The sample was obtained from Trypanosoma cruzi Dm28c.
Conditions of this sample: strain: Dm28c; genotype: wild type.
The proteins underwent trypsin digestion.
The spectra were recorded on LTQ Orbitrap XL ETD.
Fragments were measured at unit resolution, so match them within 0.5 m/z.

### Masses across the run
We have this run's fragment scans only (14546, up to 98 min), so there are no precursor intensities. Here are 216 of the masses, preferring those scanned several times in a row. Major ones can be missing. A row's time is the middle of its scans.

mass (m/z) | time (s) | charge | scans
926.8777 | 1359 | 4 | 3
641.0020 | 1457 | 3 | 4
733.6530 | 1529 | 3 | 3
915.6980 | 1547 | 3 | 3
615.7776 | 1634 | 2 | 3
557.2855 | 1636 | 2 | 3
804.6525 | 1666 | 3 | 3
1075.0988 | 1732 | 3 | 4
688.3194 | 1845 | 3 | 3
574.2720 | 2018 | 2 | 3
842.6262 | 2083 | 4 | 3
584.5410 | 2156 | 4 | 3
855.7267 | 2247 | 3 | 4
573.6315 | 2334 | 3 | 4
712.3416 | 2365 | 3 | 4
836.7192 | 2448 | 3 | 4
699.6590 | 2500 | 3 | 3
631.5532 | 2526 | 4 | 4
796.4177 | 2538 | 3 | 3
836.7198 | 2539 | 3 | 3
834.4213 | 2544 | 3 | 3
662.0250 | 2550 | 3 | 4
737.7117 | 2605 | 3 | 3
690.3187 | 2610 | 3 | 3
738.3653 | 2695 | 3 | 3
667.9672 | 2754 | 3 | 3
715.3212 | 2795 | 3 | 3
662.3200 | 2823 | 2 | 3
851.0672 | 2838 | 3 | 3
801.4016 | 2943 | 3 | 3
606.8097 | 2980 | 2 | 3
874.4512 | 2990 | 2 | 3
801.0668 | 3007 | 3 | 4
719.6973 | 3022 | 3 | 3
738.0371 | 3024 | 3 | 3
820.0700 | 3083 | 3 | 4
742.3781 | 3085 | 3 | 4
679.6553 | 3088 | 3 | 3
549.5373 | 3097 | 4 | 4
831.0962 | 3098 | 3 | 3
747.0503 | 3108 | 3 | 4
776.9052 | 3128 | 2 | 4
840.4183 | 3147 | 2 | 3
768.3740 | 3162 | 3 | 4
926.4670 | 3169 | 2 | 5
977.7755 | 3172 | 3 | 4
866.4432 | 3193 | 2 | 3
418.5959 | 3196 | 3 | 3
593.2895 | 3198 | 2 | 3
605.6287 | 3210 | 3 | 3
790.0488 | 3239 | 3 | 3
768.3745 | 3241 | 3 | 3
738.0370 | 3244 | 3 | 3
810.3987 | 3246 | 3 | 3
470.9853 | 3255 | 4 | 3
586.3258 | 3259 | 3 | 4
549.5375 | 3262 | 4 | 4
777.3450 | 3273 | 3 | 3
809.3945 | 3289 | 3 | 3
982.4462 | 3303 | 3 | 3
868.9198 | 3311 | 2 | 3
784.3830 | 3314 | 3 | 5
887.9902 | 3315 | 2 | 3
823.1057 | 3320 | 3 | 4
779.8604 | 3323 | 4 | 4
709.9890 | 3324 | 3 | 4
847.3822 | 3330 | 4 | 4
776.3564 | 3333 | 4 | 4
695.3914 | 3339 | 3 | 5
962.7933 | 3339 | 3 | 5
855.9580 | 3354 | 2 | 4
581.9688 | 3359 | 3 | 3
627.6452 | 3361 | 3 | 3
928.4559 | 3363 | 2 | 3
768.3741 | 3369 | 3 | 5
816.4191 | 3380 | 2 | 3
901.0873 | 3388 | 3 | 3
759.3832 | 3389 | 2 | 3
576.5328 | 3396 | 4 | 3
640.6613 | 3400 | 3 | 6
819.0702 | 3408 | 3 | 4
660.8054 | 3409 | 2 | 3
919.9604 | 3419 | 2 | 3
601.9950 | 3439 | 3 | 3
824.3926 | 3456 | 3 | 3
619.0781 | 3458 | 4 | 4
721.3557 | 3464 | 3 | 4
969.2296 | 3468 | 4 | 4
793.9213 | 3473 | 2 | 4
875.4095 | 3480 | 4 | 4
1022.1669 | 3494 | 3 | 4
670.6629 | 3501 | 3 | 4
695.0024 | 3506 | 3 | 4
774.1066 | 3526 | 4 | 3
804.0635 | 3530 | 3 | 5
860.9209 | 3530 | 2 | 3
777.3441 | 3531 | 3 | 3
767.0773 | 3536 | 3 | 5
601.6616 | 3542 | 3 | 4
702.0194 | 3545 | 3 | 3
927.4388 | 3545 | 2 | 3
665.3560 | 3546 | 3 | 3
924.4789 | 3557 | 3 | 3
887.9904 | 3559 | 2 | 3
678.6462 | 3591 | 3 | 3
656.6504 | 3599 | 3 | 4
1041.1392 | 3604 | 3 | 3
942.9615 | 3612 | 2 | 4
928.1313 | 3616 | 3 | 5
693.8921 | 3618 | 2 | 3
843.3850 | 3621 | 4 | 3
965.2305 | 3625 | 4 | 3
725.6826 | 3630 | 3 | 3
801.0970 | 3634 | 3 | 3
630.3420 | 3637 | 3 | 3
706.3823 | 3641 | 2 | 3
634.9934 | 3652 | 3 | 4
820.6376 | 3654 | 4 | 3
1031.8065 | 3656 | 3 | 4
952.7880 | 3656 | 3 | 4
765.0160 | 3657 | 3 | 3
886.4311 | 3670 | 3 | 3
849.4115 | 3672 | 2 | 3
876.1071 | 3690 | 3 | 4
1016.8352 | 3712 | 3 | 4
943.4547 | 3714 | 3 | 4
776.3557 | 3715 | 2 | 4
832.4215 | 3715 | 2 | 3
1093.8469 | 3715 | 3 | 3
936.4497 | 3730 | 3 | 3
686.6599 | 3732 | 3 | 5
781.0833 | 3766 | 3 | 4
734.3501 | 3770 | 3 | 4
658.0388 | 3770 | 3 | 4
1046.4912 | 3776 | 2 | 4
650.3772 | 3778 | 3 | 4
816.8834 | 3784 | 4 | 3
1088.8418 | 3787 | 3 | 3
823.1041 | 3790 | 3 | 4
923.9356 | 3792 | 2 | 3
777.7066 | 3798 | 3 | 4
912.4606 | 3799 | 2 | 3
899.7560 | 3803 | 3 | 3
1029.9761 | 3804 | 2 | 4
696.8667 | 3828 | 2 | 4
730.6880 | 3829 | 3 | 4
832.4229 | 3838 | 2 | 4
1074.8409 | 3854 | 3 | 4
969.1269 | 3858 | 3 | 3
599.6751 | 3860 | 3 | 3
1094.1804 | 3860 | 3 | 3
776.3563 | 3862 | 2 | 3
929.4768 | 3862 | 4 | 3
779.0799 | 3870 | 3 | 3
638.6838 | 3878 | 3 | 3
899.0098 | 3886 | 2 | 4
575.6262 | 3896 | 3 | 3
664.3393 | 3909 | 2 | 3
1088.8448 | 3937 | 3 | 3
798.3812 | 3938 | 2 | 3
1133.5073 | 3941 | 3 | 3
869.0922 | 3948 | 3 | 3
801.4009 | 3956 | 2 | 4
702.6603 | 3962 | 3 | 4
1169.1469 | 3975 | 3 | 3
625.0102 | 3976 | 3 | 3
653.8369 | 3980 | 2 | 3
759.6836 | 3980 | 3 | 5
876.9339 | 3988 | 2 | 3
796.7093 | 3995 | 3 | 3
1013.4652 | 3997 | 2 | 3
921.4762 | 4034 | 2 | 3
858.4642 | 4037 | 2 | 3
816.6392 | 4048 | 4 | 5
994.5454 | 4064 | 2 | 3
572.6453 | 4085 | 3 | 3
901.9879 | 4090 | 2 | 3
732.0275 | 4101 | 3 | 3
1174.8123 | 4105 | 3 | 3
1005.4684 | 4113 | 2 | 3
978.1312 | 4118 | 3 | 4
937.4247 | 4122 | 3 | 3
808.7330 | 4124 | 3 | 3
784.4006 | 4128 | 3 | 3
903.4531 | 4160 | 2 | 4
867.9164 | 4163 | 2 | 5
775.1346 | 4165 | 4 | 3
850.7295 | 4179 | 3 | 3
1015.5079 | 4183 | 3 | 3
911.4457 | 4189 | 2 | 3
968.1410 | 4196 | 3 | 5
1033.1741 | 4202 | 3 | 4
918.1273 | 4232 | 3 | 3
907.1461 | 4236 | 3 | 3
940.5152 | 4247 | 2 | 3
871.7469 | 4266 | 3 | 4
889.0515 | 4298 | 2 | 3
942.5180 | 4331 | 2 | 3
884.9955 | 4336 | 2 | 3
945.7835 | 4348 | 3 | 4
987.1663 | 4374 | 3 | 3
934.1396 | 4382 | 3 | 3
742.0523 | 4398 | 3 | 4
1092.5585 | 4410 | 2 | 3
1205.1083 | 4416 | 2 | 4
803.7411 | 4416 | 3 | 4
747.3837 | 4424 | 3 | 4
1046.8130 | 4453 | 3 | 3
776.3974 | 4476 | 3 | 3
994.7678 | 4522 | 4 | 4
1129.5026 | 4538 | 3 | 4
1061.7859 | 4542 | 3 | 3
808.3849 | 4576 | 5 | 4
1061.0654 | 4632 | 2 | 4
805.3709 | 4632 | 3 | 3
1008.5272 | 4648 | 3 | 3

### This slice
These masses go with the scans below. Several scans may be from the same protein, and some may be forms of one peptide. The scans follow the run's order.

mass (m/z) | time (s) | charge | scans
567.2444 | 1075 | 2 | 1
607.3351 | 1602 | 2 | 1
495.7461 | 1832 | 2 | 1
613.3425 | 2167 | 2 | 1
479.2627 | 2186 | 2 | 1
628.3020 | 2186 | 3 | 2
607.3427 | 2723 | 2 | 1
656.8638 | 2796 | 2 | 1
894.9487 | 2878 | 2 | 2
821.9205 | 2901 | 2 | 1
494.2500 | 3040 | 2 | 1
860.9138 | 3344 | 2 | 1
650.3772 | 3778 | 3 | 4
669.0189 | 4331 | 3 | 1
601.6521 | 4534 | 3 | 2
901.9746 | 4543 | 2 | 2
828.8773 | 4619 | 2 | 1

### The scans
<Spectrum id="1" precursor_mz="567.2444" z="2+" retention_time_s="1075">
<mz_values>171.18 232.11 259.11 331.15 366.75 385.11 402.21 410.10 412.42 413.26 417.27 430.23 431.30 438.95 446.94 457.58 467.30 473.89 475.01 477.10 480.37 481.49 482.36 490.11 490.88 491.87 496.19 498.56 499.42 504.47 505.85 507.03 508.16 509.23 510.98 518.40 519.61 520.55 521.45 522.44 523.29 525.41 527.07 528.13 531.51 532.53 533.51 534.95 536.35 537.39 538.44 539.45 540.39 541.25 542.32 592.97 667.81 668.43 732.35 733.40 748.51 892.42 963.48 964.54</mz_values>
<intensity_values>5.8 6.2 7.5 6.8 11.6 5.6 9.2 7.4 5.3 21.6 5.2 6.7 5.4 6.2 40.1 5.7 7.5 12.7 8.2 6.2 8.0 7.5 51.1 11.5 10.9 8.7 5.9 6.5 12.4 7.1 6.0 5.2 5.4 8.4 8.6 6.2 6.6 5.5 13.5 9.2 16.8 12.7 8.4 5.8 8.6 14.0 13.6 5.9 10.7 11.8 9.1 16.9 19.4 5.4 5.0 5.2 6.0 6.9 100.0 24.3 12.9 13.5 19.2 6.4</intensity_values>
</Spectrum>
Annotated peaks:
* 232.11 = y(2) +GR
* 732.35 = y(6)
* 366.75 = y(6)++
* 892.42 = y(7) +C(cam)
* 446.94 = y(7)++
* 963.48 = y(8) +A
* 482.36 = y(8)++
* 171.18 = b(2) +AV
* 402.21 = b(4) +AC(cam)
* 499.42 = b(5) +P
* 733.40 = y(6) M+1
* 964.54 = y(8) M+1
Peptide candidates:
1) AVAC(cam)PNC(cam)EGR | high, 99%

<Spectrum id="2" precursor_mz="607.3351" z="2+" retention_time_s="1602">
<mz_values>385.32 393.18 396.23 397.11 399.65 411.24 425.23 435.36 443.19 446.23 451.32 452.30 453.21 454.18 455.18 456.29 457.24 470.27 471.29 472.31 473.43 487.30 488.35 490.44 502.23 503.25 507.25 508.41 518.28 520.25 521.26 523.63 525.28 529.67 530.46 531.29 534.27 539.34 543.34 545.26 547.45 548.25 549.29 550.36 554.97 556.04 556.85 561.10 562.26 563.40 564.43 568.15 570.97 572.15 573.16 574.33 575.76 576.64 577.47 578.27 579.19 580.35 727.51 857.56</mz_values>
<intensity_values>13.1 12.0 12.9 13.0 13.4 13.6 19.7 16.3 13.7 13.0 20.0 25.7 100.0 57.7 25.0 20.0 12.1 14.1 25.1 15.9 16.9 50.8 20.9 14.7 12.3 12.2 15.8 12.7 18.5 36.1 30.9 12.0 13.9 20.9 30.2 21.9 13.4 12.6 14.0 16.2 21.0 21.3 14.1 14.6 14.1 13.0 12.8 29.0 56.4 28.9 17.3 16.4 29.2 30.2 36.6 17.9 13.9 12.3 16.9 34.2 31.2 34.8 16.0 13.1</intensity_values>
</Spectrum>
Annotated peaks:
* 487.30 = y(5)
* 857.56 = y(8) +QLE
* 727.51 = b(6)
* 580.35 = b(5)-H2O
* 488.35 = y(5) M+1
Peptide candidates:
1) RAEQLEAAGLR | fairly high, 90%

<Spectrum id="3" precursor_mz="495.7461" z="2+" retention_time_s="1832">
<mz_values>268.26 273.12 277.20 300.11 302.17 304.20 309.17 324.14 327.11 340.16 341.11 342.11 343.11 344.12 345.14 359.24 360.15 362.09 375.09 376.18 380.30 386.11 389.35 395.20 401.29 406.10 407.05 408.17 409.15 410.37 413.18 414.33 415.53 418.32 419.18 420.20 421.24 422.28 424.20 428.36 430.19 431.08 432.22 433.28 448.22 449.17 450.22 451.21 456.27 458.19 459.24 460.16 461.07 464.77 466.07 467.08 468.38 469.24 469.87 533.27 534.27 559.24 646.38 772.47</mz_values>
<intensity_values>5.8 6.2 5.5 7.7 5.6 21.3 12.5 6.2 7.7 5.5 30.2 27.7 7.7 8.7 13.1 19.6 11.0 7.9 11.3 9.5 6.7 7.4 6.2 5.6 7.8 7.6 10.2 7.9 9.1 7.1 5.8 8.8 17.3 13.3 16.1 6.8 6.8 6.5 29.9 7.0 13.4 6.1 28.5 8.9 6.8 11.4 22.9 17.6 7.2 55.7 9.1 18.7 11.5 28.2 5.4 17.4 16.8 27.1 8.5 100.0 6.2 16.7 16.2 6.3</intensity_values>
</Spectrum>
Annotated peaks:
* 304.20 = y(2) +ER
* 432.22 = y(3) +Q
* 533.27 = y(4) +T
* 646.38 = y(5) +I
* 424.20 = y(7)++ +SN
* 345.14 = b(3) +(ac)-TSN
* 458.19 = b(4) +I
* 559.24 = b(5) +T
* 327.11 = b(3)-H2O
* 433.28 = y(3) M+1
* 459.24 = b(4) M+1
* 534.27 = y(4) M+1
Peptide candidates:
1) (ac)-TSNITQER | high, 99%

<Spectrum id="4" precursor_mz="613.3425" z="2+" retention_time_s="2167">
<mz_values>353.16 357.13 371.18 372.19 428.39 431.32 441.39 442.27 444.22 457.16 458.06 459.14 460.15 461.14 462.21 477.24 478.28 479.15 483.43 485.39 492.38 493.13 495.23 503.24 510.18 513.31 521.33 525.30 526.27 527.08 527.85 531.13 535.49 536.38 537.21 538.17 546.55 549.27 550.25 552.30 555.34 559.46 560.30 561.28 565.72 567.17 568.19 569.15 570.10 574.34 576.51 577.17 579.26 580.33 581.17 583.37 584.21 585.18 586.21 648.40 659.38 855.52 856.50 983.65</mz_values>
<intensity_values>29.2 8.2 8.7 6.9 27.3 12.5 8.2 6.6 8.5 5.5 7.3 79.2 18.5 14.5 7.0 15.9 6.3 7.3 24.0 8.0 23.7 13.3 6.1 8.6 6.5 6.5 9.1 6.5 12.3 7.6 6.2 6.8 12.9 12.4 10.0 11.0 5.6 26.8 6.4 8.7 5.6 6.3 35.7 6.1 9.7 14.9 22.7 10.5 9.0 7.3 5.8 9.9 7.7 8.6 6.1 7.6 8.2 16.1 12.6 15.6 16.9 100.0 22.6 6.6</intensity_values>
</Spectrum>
Annotated peaks:
* 431.32 = y(5)
* 560.30 = y(6) +E
* 659.38 = y(7) +V
* 855.52 = y(9) +PV
* 428.39 = y(9)++
* 983.65 = y(10) +Q
* 492.38 = y(10)++
* 371.18 = b(3) +EIQ
* 567.17 = b(5) +PV
* 353.16 = b(3)-H2O
* 549.27 = b(5)-H2O
* 648.40 = b(6)-H2O
* 561.28 = y(6) M+1
* 856.50 = y(9) M+1
Peptide candidates:
1) EIQPVVEAAAAK | high, 99%

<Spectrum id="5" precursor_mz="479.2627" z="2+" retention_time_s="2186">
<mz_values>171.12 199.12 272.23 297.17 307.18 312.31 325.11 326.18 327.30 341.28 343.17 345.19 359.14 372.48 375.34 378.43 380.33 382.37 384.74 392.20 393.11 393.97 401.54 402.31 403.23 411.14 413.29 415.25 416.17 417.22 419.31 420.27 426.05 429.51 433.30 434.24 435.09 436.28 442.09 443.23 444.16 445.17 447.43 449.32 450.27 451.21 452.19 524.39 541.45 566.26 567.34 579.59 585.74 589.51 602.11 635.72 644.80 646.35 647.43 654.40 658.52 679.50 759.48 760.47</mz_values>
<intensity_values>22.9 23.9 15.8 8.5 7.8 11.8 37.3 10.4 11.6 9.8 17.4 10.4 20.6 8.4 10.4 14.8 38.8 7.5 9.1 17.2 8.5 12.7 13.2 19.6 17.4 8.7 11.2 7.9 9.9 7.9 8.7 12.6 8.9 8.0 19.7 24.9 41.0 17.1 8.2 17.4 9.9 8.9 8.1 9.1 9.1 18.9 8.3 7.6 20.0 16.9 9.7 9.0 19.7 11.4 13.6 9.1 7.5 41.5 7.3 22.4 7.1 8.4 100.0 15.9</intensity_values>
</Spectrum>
Annotated peaks:
* 272.23 = y(2) +PR
* 403.23 = y(3) +M
* 646.35 = y(6) +GEG
* 759.48 = y(7) +L
* 380.33 = y(7)++
* 199.12 = b(2) +VV
* 312.31 = b(3) +L
* 443.23 = y(4)-NH3
* 171.12 = a(2)
* 658.52 = a(7)
* 647.43 = y(6) M+1
* 760.47 = y(7) M+1
Peptide candidates:
1) VVLGEGMPR | high, 99%

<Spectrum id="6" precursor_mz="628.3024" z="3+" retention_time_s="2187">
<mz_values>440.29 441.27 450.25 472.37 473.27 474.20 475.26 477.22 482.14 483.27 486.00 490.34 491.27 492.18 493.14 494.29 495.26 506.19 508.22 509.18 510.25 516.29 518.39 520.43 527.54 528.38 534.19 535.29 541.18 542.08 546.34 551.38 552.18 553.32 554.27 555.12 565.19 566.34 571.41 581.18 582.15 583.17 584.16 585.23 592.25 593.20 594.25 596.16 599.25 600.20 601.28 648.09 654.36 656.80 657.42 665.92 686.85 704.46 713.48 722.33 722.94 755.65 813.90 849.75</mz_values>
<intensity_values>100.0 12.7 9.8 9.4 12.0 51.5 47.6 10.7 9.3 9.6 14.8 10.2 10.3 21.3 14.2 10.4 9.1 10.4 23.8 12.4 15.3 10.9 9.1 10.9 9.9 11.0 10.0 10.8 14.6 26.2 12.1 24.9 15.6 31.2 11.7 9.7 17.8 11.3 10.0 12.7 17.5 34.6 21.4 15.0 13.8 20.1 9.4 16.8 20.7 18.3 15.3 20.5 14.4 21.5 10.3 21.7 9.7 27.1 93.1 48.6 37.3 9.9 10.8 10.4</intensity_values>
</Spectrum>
Annotated peaks:
* 440.29 = y(4)
* 553.32 = y(5) +I
* 654.36 = y(6) +T
* 483.27 = b(10)++
* 722.33 = b(14)++
* 474.20 = b(10)-H2O++
* 713.48 = b(14)-H2O++
* 665.92 = b(13)++ or y(12)-H2O++
* 441.27 = y(4) M+1
* 554.27 = y(5) M+1
Peptide candidates:
1) SHAPAADEADYTTIPAPR | fairly high, 90%

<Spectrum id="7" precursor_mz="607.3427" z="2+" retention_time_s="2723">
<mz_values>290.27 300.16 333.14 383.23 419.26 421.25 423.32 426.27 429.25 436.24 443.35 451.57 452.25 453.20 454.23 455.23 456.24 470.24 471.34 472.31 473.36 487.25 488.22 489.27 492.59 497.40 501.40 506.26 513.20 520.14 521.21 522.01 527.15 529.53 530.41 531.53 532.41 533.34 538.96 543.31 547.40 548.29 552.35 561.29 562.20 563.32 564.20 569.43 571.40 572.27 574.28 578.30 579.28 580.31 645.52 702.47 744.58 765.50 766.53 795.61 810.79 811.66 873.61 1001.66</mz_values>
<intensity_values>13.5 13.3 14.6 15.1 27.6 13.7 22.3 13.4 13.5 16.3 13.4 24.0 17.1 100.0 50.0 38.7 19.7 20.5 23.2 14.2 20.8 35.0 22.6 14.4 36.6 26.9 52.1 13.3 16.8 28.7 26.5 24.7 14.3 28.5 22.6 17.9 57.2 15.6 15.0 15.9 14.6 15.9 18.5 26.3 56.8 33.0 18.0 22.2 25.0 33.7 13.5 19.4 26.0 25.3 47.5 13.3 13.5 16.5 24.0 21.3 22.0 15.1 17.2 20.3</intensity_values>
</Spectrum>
Annotated peaks:
* 290.27 = y(2) +DR
* 419.26 = y(3) +E
* 532.41 = y(4) +L
* 645.52 = y(5) +L
* 744.58 = y(6) +V
* 873.61 = y(7) +E
* 1001.66 = y(8) +Q
* 501.40 = y(8)++
* 470.24 = b(4)
* 569.43 = b(5) +V
* 795.61 = b(7) +LL
* 452.25 = b(4)-H2O
* 453.20 = b(4)-NH3
* 552.35 = b(5)-NH3
* 533.34 = y(4) M+1
Peptide candidates:
1) VIQEVLLEDR | high, 99%

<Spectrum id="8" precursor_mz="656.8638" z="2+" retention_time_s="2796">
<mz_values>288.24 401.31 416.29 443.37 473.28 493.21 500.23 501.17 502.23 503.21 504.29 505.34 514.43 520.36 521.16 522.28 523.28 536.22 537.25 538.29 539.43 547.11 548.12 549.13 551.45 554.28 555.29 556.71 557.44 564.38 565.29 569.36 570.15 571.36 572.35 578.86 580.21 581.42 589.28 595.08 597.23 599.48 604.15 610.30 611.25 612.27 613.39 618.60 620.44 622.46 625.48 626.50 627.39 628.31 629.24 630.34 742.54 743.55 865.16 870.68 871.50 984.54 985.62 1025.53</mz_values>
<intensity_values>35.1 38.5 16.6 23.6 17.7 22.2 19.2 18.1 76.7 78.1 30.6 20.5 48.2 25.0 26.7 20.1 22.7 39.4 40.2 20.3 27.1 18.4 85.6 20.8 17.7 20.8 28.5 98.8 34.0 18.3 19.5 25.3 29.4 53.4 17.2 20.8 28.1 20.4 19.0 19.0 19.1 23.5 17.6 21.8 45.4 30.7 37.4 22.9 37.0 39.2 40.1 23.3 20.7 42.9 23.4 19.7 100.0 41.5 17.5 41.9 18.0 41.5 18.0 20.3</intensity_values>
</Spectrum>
Annotated peaks:
* 288.24 = y(2) +IR
* 401.31 = y(3) +L
* 514.43 = y(4) +L
* 742.54 = y(6) +VE
* 870.68 = y(7) +Q
* 984.54 = y(8) +N
* 443.37 = b(4)
* 571.36 = b(5) +Q
* 1025.53 = b(9)
* 554.28 = b(5)-NH3
* 572.35 = b(5) M+1
* 743.55 = y(6) M+1
* 871.50 = y(7) M+1
* 985.62 = y(8) M+1
Peptide candidates:
1) AEQNQVELLIR | high, 99%

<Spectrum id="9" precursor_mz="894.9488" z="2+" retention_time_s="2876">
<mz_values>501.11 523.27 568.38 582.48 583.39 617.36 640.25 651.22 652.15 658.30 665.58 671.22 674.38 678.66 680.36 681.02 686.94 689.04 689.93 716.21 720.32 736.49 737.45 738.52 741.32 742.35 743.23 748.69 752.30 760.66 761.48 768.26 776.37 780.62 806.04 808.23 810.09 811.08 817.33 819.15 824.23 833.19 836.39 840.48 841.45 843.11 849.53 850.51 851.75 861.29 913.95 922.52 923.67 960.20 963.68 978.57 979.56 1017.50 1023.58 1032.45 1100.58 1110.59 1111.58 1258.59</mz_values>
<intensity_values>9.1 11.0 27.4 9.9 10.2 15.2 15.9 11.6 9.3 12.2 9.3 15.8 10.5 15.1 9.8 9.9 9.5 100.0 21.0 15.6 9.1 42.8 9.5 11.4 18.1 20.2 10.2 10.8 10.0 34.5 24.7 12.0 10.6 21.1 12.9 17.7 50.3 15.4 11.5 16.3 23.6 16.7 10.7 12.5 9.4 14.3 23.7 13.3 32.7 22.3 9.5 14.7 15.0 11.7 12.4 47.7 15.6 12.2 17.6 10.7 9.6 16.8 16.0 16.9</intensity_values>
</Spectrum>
Annotated peaks:
* 665.58 = y(5)
* 736.49 = y(6) +A
* 851.75 = y(7) +D
* 922.52 = y(8) +A
* 1023.58 = y(9) +T
* 1110.59 = y(10) +S
* 686.94 = y(12)++ +DF
* 760.66 = y(13)++ +F
* 810.09 = y(14)++ +V
* 849.53 = b(8)-H2O
* 738.52 = a(7)
* 737.45 = y(6) M+1
* 850.51 = b(8)-H2O M+1
Peptide candidates:
1) AVVFDFSTADAQAYKR | high, 99%

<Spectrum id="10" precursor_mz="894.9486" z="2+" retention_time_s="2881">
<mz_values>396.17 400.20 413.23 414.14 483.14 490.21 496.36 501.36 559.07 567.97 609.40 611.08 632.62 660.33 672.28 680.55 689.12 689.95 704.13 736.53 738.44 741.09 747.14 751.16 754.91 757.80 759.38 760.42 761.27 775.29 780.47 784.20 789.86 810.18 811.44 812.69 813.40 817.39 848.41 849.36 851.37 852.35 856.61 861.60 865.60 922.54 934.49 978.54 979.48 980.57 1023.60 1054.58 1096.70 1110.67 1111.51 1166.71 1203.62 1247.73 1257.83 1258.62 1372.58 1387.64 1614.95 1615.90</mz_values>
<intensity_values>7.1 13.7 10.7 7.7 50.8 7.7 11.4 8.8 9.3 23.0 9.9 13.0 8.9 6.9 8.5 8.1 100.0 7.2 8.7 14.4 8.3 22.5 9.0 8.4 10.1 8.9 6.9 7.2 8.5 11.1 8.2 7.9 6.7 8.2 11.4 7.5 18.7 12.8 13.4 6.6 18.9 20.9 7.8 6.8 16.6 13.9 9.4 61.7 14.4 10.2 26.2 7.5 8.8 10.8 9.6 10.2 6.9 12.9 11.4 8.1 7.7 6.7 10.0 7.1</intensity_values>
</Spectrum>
Same precursor as scan 9 and at about the same time. Recurring here: that scan's y(6), y(8), y(9), y(10), y(13)++ and y(14)++.
Annotated peaks:
* 736.53 = y(6)
* 922.54 = y(8) +AD
* 1023.60 = y(9) +T
* 1110.67 = y(10) +S
* 1257.83 = y(11) +F
* 760.42 = y(13)++ +FD
* 810.18 = y(14)++ +V
* 1614.95 = b(15)
* 738.44 = a(7)
* 1111.51 = y(10) M+1
* 1615.90 = b(15) M+1
Peptide candidates:
1) AVVFDFSTADAQAYKR | fairly high, 90%

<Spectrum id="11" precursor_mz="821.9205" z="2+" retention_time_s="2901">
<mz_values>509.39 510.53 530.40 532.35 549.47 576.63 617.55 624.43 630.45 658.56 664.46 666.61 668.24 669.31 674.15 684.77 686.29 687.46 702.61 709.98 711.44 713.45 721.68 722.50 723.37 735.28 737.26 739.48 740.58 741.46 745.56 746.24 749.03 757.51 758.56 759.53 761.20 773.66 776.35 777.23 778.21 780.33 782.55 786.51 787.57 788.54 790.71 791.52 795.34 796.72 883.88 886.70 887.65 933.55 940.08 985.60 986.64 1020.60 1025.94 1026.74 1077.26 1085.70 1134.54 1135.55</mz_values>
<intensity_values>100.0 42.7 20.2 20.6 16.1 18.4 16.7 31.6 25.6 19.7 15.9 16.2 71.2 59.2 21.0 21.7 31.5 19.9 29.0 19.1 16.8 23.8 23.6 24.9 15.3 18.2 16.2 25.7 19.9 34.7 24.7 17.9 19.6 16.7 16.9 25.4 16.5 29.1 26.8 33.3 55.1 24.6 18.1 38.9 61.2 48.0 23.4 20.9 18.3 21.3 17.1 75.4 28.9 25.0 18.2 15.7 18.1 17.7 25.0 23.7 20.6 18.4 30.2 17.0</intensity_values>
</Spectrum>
Annotated peaks:
* 509.39 = y(5)
* 624.43 = y(6) +D
* 787.57 = y(7) +Y
* 886.70 = y(8) +V
* 985.60 = y(9) +V
* 658.56 = b(6)
* 757.51 = b(7) +V
* 1134.54 = b(10) +VYD
* 739.48 = b(7)-H2O
* 630.45 = a(6)
* 510.53 = y(5) M+1
* 887.65 = y(8) M+1
* 1135.55 = b(10) M+1
Peptide candidates:
1) VNLDDTVVYDPPAPK | low, 50%

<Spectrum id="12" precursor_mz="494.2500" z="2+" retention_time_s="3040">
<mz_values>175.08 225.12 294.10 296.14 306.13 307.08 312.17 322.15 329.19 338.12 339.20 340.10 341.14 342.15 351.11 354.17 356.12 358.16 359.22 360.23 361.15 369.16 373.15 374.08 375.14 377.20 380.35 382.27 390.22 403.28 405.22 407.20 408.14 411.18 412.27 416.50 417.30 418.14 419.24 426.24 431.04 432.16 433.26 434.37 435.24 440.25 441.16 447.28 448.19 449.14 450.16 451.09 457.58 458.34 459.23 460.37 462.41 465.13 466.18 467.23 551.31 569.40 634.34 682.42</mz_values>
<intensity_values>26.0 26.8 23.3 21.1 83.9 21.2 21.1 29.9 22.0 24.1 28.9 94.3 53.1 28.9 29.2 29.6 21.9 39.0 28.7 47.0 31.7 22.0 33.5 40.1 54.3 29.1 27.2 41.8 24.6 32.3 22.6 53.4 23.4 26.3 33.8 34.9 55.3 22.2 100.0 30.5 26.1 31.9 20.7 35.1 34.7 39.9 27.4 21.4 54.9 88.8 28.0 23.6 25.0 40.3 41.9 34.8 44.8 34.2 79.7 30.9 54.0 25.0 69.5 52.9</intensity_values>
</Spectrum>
Annotated peaks:
* 175.08 = y(1) +R
* 306.13 = y(2) +M
* 419.24 = y(3) +I
* 634.34 = y(6) +GSA
* 382.27 = y(7)++ +E
* 225.12 = b(2) +(pyro)-QL
* 354.17 = b(3) +E
* 411.18 = b(4) +G
* 569.40 = b(6) +SA
* 682.42 = b(7) +I
Peptide candidates:
1) (pyro)-QLEGSAIMR | fairly high, 95%

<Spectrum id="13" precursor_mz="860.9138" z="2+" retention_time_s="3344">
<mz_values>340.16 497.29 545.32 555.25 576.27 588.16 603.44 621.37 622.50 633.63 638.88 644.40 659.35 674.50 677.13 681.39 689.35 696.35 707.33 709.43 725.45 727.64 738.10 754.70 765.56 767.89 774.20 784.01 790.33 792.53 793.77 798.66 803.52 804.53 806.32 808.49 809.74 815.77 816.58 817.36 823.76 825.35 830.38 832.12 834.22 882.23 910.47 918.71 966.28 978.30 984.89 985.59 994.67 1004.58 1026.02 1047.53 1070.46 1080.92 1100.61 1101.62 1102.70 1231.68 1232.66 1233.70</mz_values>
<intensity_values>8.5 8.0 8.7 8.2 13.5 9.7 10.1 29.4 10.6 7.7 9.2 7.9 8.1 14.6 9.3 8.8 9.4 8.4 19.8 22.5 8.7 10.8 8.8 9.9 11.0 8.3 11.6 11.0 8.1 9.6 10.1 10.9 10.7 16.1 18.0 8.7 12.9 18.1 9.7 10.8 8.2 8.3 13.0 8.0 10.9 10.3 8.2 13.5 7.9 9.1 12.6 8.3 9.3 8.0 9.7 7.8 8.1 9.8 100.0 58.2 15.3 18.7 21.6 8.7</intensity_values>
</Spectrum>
Annotated peaks:
* 545.32 = y(4)
* 674.50 = y(5) +E
* 803.52 = y(6) +E
* 1100.61 = y(9) +PSL
* 1231.68 = y(10) +M
* 754.70 = y(12)++ +FE
* 621.37 = b(6)
* 1047.53 = b(10)
* 985.59 = y(8)-H2O
* 603.44 = b(6)-H2O
* 622.50 = b(6) M+1
* 1101.62 = y(9) M+1
Peptide candidates:
1) AAAFEMPSLEEQELR | high, 99%

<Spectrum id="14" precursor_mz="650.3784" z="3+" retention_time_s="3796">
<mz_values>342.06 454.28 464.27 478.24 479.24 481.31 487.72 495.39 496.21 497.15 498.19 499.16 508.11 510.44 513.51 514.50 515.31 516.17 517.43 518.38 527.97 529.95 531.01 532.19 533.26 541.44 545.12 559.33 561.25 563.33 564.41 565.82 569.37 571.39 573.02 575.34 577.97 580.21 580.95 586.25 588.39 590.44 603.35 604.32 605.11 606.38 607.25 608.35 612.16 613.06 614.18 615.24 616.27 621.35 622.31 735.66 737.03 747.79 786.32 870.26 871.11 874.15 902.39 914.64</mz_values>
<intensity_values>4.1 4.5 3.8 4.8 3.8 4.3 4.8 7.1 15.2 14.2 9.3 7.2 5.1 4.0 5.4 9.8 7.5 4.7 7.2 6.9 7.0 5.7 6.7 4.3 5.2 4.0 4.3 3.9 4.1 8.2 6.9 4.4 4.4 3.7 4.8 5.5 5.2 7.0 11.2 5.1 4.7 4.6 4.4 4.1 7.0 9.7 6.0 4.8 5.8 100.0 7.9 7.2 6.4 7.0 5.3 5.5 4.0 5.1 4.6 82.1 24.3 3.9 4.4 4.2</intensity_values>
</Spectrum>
Annotated peaks: -
Peptide candidates: no reliable match

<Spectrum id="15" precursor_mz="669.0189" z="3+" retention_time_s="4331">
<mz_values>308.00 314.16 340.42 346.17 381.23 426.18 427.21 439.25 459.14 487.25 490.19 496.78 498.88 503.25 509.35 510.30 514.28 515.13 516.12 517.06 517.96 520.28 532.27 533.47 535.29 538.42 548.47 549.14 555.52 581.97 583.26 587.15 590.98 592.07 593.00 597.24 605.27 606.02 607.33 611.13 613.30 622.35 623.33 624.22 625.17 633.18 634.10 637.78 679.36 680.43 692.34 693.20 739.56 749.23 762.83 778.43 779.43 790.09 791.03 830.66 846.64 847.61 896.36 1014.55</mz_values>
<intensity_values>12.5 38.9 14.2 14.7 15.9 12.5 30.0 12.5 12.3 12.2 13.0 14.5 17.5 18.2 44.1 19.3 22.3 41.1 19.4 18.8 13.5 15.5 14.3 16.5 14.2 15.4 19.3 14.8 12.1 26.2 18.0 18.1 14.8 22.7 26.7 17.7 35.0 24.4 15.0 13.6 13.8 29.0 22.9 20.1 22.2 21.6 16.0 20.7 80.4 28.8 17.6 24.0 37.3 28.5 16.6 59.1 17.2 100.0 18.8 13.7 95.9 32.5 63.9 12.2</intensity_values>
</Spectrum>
Annotated peaks:
* 346.17 = y(3) +NGR
* 509.35 = y(4) +Y
* 622.35 = y(5) +I
* 679.36 = y(6) +G
* 778.43 = y(7) +V
* 739.56 = y(14)++
* 790.09 = y(15)++ +T
* 846.64 = y(16)++ +I
* 896.36 = y(17)++ +V
* 314.16 = b(3) +DVV
* 427.21 = b(4) +I
* 692.34 = b(14)++
* 830.66 = b(16)++ +IY
* 607.33 = b(6)-H2O
* 605.27 = y(5)-NH3 or b(12)-H2O++
* 680.43 = y(6) M+1
* 779.43 = y(7) M+1
Peptide candidates:
1) DVVITPEMVGSVVGIYNGR | high, 99%

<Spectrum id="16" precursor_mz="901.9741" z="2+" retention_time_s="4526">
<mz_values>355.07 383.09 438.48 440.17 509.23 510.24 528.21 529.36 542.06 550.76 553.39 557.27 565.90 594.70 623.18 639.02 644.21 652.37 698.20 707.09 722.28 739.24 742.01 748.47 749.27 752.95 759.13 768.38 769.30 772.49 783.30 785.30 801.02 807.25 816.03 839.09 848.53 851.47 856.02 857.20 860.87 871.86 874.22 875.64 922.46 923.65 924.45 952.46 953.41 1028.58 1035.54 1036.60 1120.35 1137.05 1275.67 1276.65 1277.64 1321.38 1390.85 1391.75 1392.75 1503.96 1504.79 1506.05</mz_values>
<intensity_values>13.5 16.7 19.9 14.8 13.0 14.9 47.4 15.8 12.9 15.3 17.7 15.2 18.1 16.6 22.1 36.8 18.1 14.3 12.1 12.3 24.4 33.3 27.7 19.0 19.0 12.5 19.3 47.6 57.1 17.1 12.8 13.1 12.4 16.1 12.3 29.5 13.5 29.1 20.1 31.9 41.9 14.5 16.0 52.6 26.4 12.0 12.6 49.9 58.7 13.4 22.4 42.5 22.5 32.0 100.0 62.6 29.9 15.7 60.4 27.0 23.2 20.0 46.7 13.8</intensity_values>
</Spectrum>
Annotated peaks:
* 768.38 = y(6)
* 952.46 = y(8) +AL
* 1275.67 = y(11) +PLL
* 1390.85 = y(12) +D
* 528.21 = b(5)
* 851.47 = b(8) +PLL
* 922.46 = b(9) +A
* 1035.54 = b(10) +L
* 510.24 = b(5)-H2O
* 529.36 = b(5) M+1
* 923.65 = b(9) M+1
* 1276.65 = y(11) M+1
* 1391.75 = y(12) M+1
Peptide candidates:
1) GLEIDPLLALSEEEFK | fairly high, 90%

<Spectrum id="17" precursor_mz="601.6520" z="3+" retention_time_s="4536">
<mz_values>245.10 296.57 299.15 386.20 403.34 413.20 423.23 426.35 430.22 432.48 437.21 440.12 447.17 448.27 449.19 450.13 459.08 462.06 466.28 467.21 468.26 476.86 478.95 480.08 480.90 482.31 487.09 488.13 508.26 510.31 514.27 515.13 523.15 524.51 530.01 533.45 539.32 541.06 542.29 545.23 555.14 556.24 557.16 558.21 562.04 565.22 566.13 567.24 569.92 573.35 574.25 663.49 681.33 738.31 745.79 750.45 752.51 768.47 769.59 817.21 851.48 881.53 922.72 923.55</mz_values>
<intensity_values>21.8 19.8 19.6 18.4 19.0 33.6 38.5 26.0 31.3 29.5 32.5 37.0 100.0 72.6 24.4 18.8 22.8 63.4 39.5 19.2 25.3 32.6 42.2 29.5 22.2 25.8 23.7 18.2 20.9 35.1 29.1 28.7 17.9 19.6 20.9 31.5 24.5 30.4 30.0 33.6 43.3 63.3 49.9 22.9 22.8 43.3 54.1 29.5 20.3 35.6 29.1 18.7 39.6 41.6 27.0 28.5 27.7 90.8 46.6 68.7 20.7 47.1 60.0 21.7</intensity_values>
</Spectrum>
The same neutral mass as scan 16, in a different charge state and at about the same time. Recurring here: that scan's b(8), b(9) and y(6).
Annotated peaks:
* 423.23 = y(3) +EFK
* 681.33 = y(5) +EE
* 768.47 = y(6) +S
* 881.53 = y(7) +L
* 476.86 = y(8)++ +A
* 533.45 = y(9)++ +L
* 752.51 = y(13)++
* 817.21 = y(14)++ +E
* 413.20 = b(4)
* 738.31 = b(7) +DPL
* 851.48 = b(8) +L
* 426.35 = b(8)++
* 922.72 = b(9) +A
* 462.06 = b(9)++
* 562.04 = b(11)++ +LS
* 769.59 = y(6) M+1
* 923.55 = b(9) M+1
Peptide candidates:
1) GLEIDPLLALSEEEFK | high, 99%

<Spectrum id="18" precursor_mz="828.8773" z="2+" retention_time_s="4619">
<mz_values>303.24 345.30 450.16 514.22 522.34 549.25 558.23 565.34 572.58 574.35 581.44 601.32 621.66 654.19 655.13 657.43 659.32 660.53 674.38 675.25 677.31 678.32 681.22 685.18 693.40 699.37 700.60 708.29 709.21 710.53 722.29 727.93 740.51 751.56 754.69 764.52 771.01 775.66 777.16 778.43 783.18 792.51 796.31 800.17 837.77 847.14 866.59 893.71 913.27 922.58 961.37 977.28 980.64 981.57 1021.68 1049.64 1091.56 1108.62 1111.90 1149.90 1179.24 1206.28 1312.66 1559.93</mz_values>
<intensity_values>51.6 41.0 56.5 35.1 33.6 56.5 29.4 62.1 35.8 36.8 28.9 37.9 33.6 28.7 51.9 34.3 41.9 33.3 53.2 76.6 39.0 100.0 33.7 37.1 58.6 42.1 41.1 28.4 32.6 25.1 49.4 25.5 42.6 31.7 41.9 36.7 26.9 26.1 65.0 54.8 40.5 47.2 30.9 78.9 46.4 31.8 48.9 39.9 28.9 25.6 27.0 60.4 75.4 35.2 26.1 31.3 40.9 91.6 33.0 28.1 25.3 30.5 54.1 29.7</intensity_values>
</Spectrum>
Annotated peaks:
* 345.30 = y(3) +AVR
* 565.34 = y(5) +GY
* 866.59 = y(7) +WD
* 980.64 = y(8) +N
* 1108.62 = y(9) +Q
* 303.24 = b(2) +(ac)-ME
* 450.16 = b(3) +F
* 549.25 = b(4) +V
* 677.31 = b(5) +Q
* 1312.66 = b(10)
* 659.32 = b(5)-H2O
* 981.57 = y(8) M+1
Peptide candidates:
1) (ac)-MEFVQNWDGYAVR | high, 99%

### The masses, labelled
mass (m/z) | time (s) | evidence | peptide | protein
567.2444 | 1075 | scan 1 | AVAC(cam)PNC(cam)EGR | Heat shock protein DNAJ (V5AVT4)
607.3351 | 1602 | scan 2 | RAEQLEAAGLR | 6-phosphogluconate dehydrogenase, decarboxylating (V5C2V4)
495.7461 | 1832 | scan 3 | (ac)-TSNITQER | Tcc2i18.5
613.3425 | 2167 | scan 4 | EIQPVVEAAAAK | 6-phosphogluconate dehydrogenase, decarboxylating (V5C2V4)
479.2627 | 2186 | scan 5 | VVLGEGMPR | Heat shock protein DNAJ (V5AVT4)
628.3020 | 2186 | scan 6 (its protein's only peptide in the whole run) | SHAPAADEADYTTIPAPR | Uncharacterized protein (V5AXN2) (rests on one peptide)
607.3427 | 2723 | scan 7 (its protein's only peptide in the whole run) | VIQEVLLEDR | Signal recognition particle receptor like protein (V5DNM6) (rests on one peptide)
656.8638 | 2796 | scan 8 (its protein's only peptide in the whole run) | AEQNQVELLIR | Translocon-associated protein subunit beta (V5B7D0) (rests on one peptide)
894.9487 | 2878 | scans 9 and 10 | AVVFDFSTADAQAYKR | Short-chain dehydrogenase (V5B6S6)
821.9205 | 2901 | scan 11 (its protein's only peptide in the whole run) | VNLDDTVVYDPPAPK (only a guess) | Cation-transporting ATPase (V5BNZ8), if the peptide is right (rests on one peptide)
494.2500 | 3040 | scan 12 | (pyro)-QLEGSAIMR | Small ribosomal subunit protein uS4 (A0A7J6YHA1)
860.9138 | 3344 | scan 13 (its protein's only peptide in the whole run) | AAAFEMPSLEEQELR | serine C-palmitoyltransferase (V5BLV3) (rests on one peptide)
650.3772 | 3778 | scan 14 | not assigned | -
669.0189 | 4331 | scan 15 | DVVITPEMVGSVVGIYNGR | Tcc2i18.5
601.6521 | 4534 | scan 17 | GLEIDPLLALSEEEFK | Tcc2i18.5
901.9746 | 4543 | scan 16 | GLEIDPLLALSEEEFK | Tcc2i18.5
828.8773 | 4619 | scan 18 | (ac)-MEFVQNWDGYAVR | ELO1

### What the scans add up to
- Scans 1 and 5: 2 peptides of Heat shock protein DNAJ (TCDM_06863, V5AVT4). These scans cover residues 96-105 and 267-275 of its 358 residues.
- Scans 2 and 4: 2 peptides of 6-phosphogluconate dehydrogenase, decarboxylating (TCDM_00158, V5C2V4). These scans cover residues 112-122 and 152-163 of its 477 residues.
- Scans 3, 15, 16 and 17: 3 peptides of Putative 40S ribosomal protein S15 (Tcc2i18.5, Q8ST48). These scans cover residues 2-9, 26-41 and 89-107 of its 152 residues.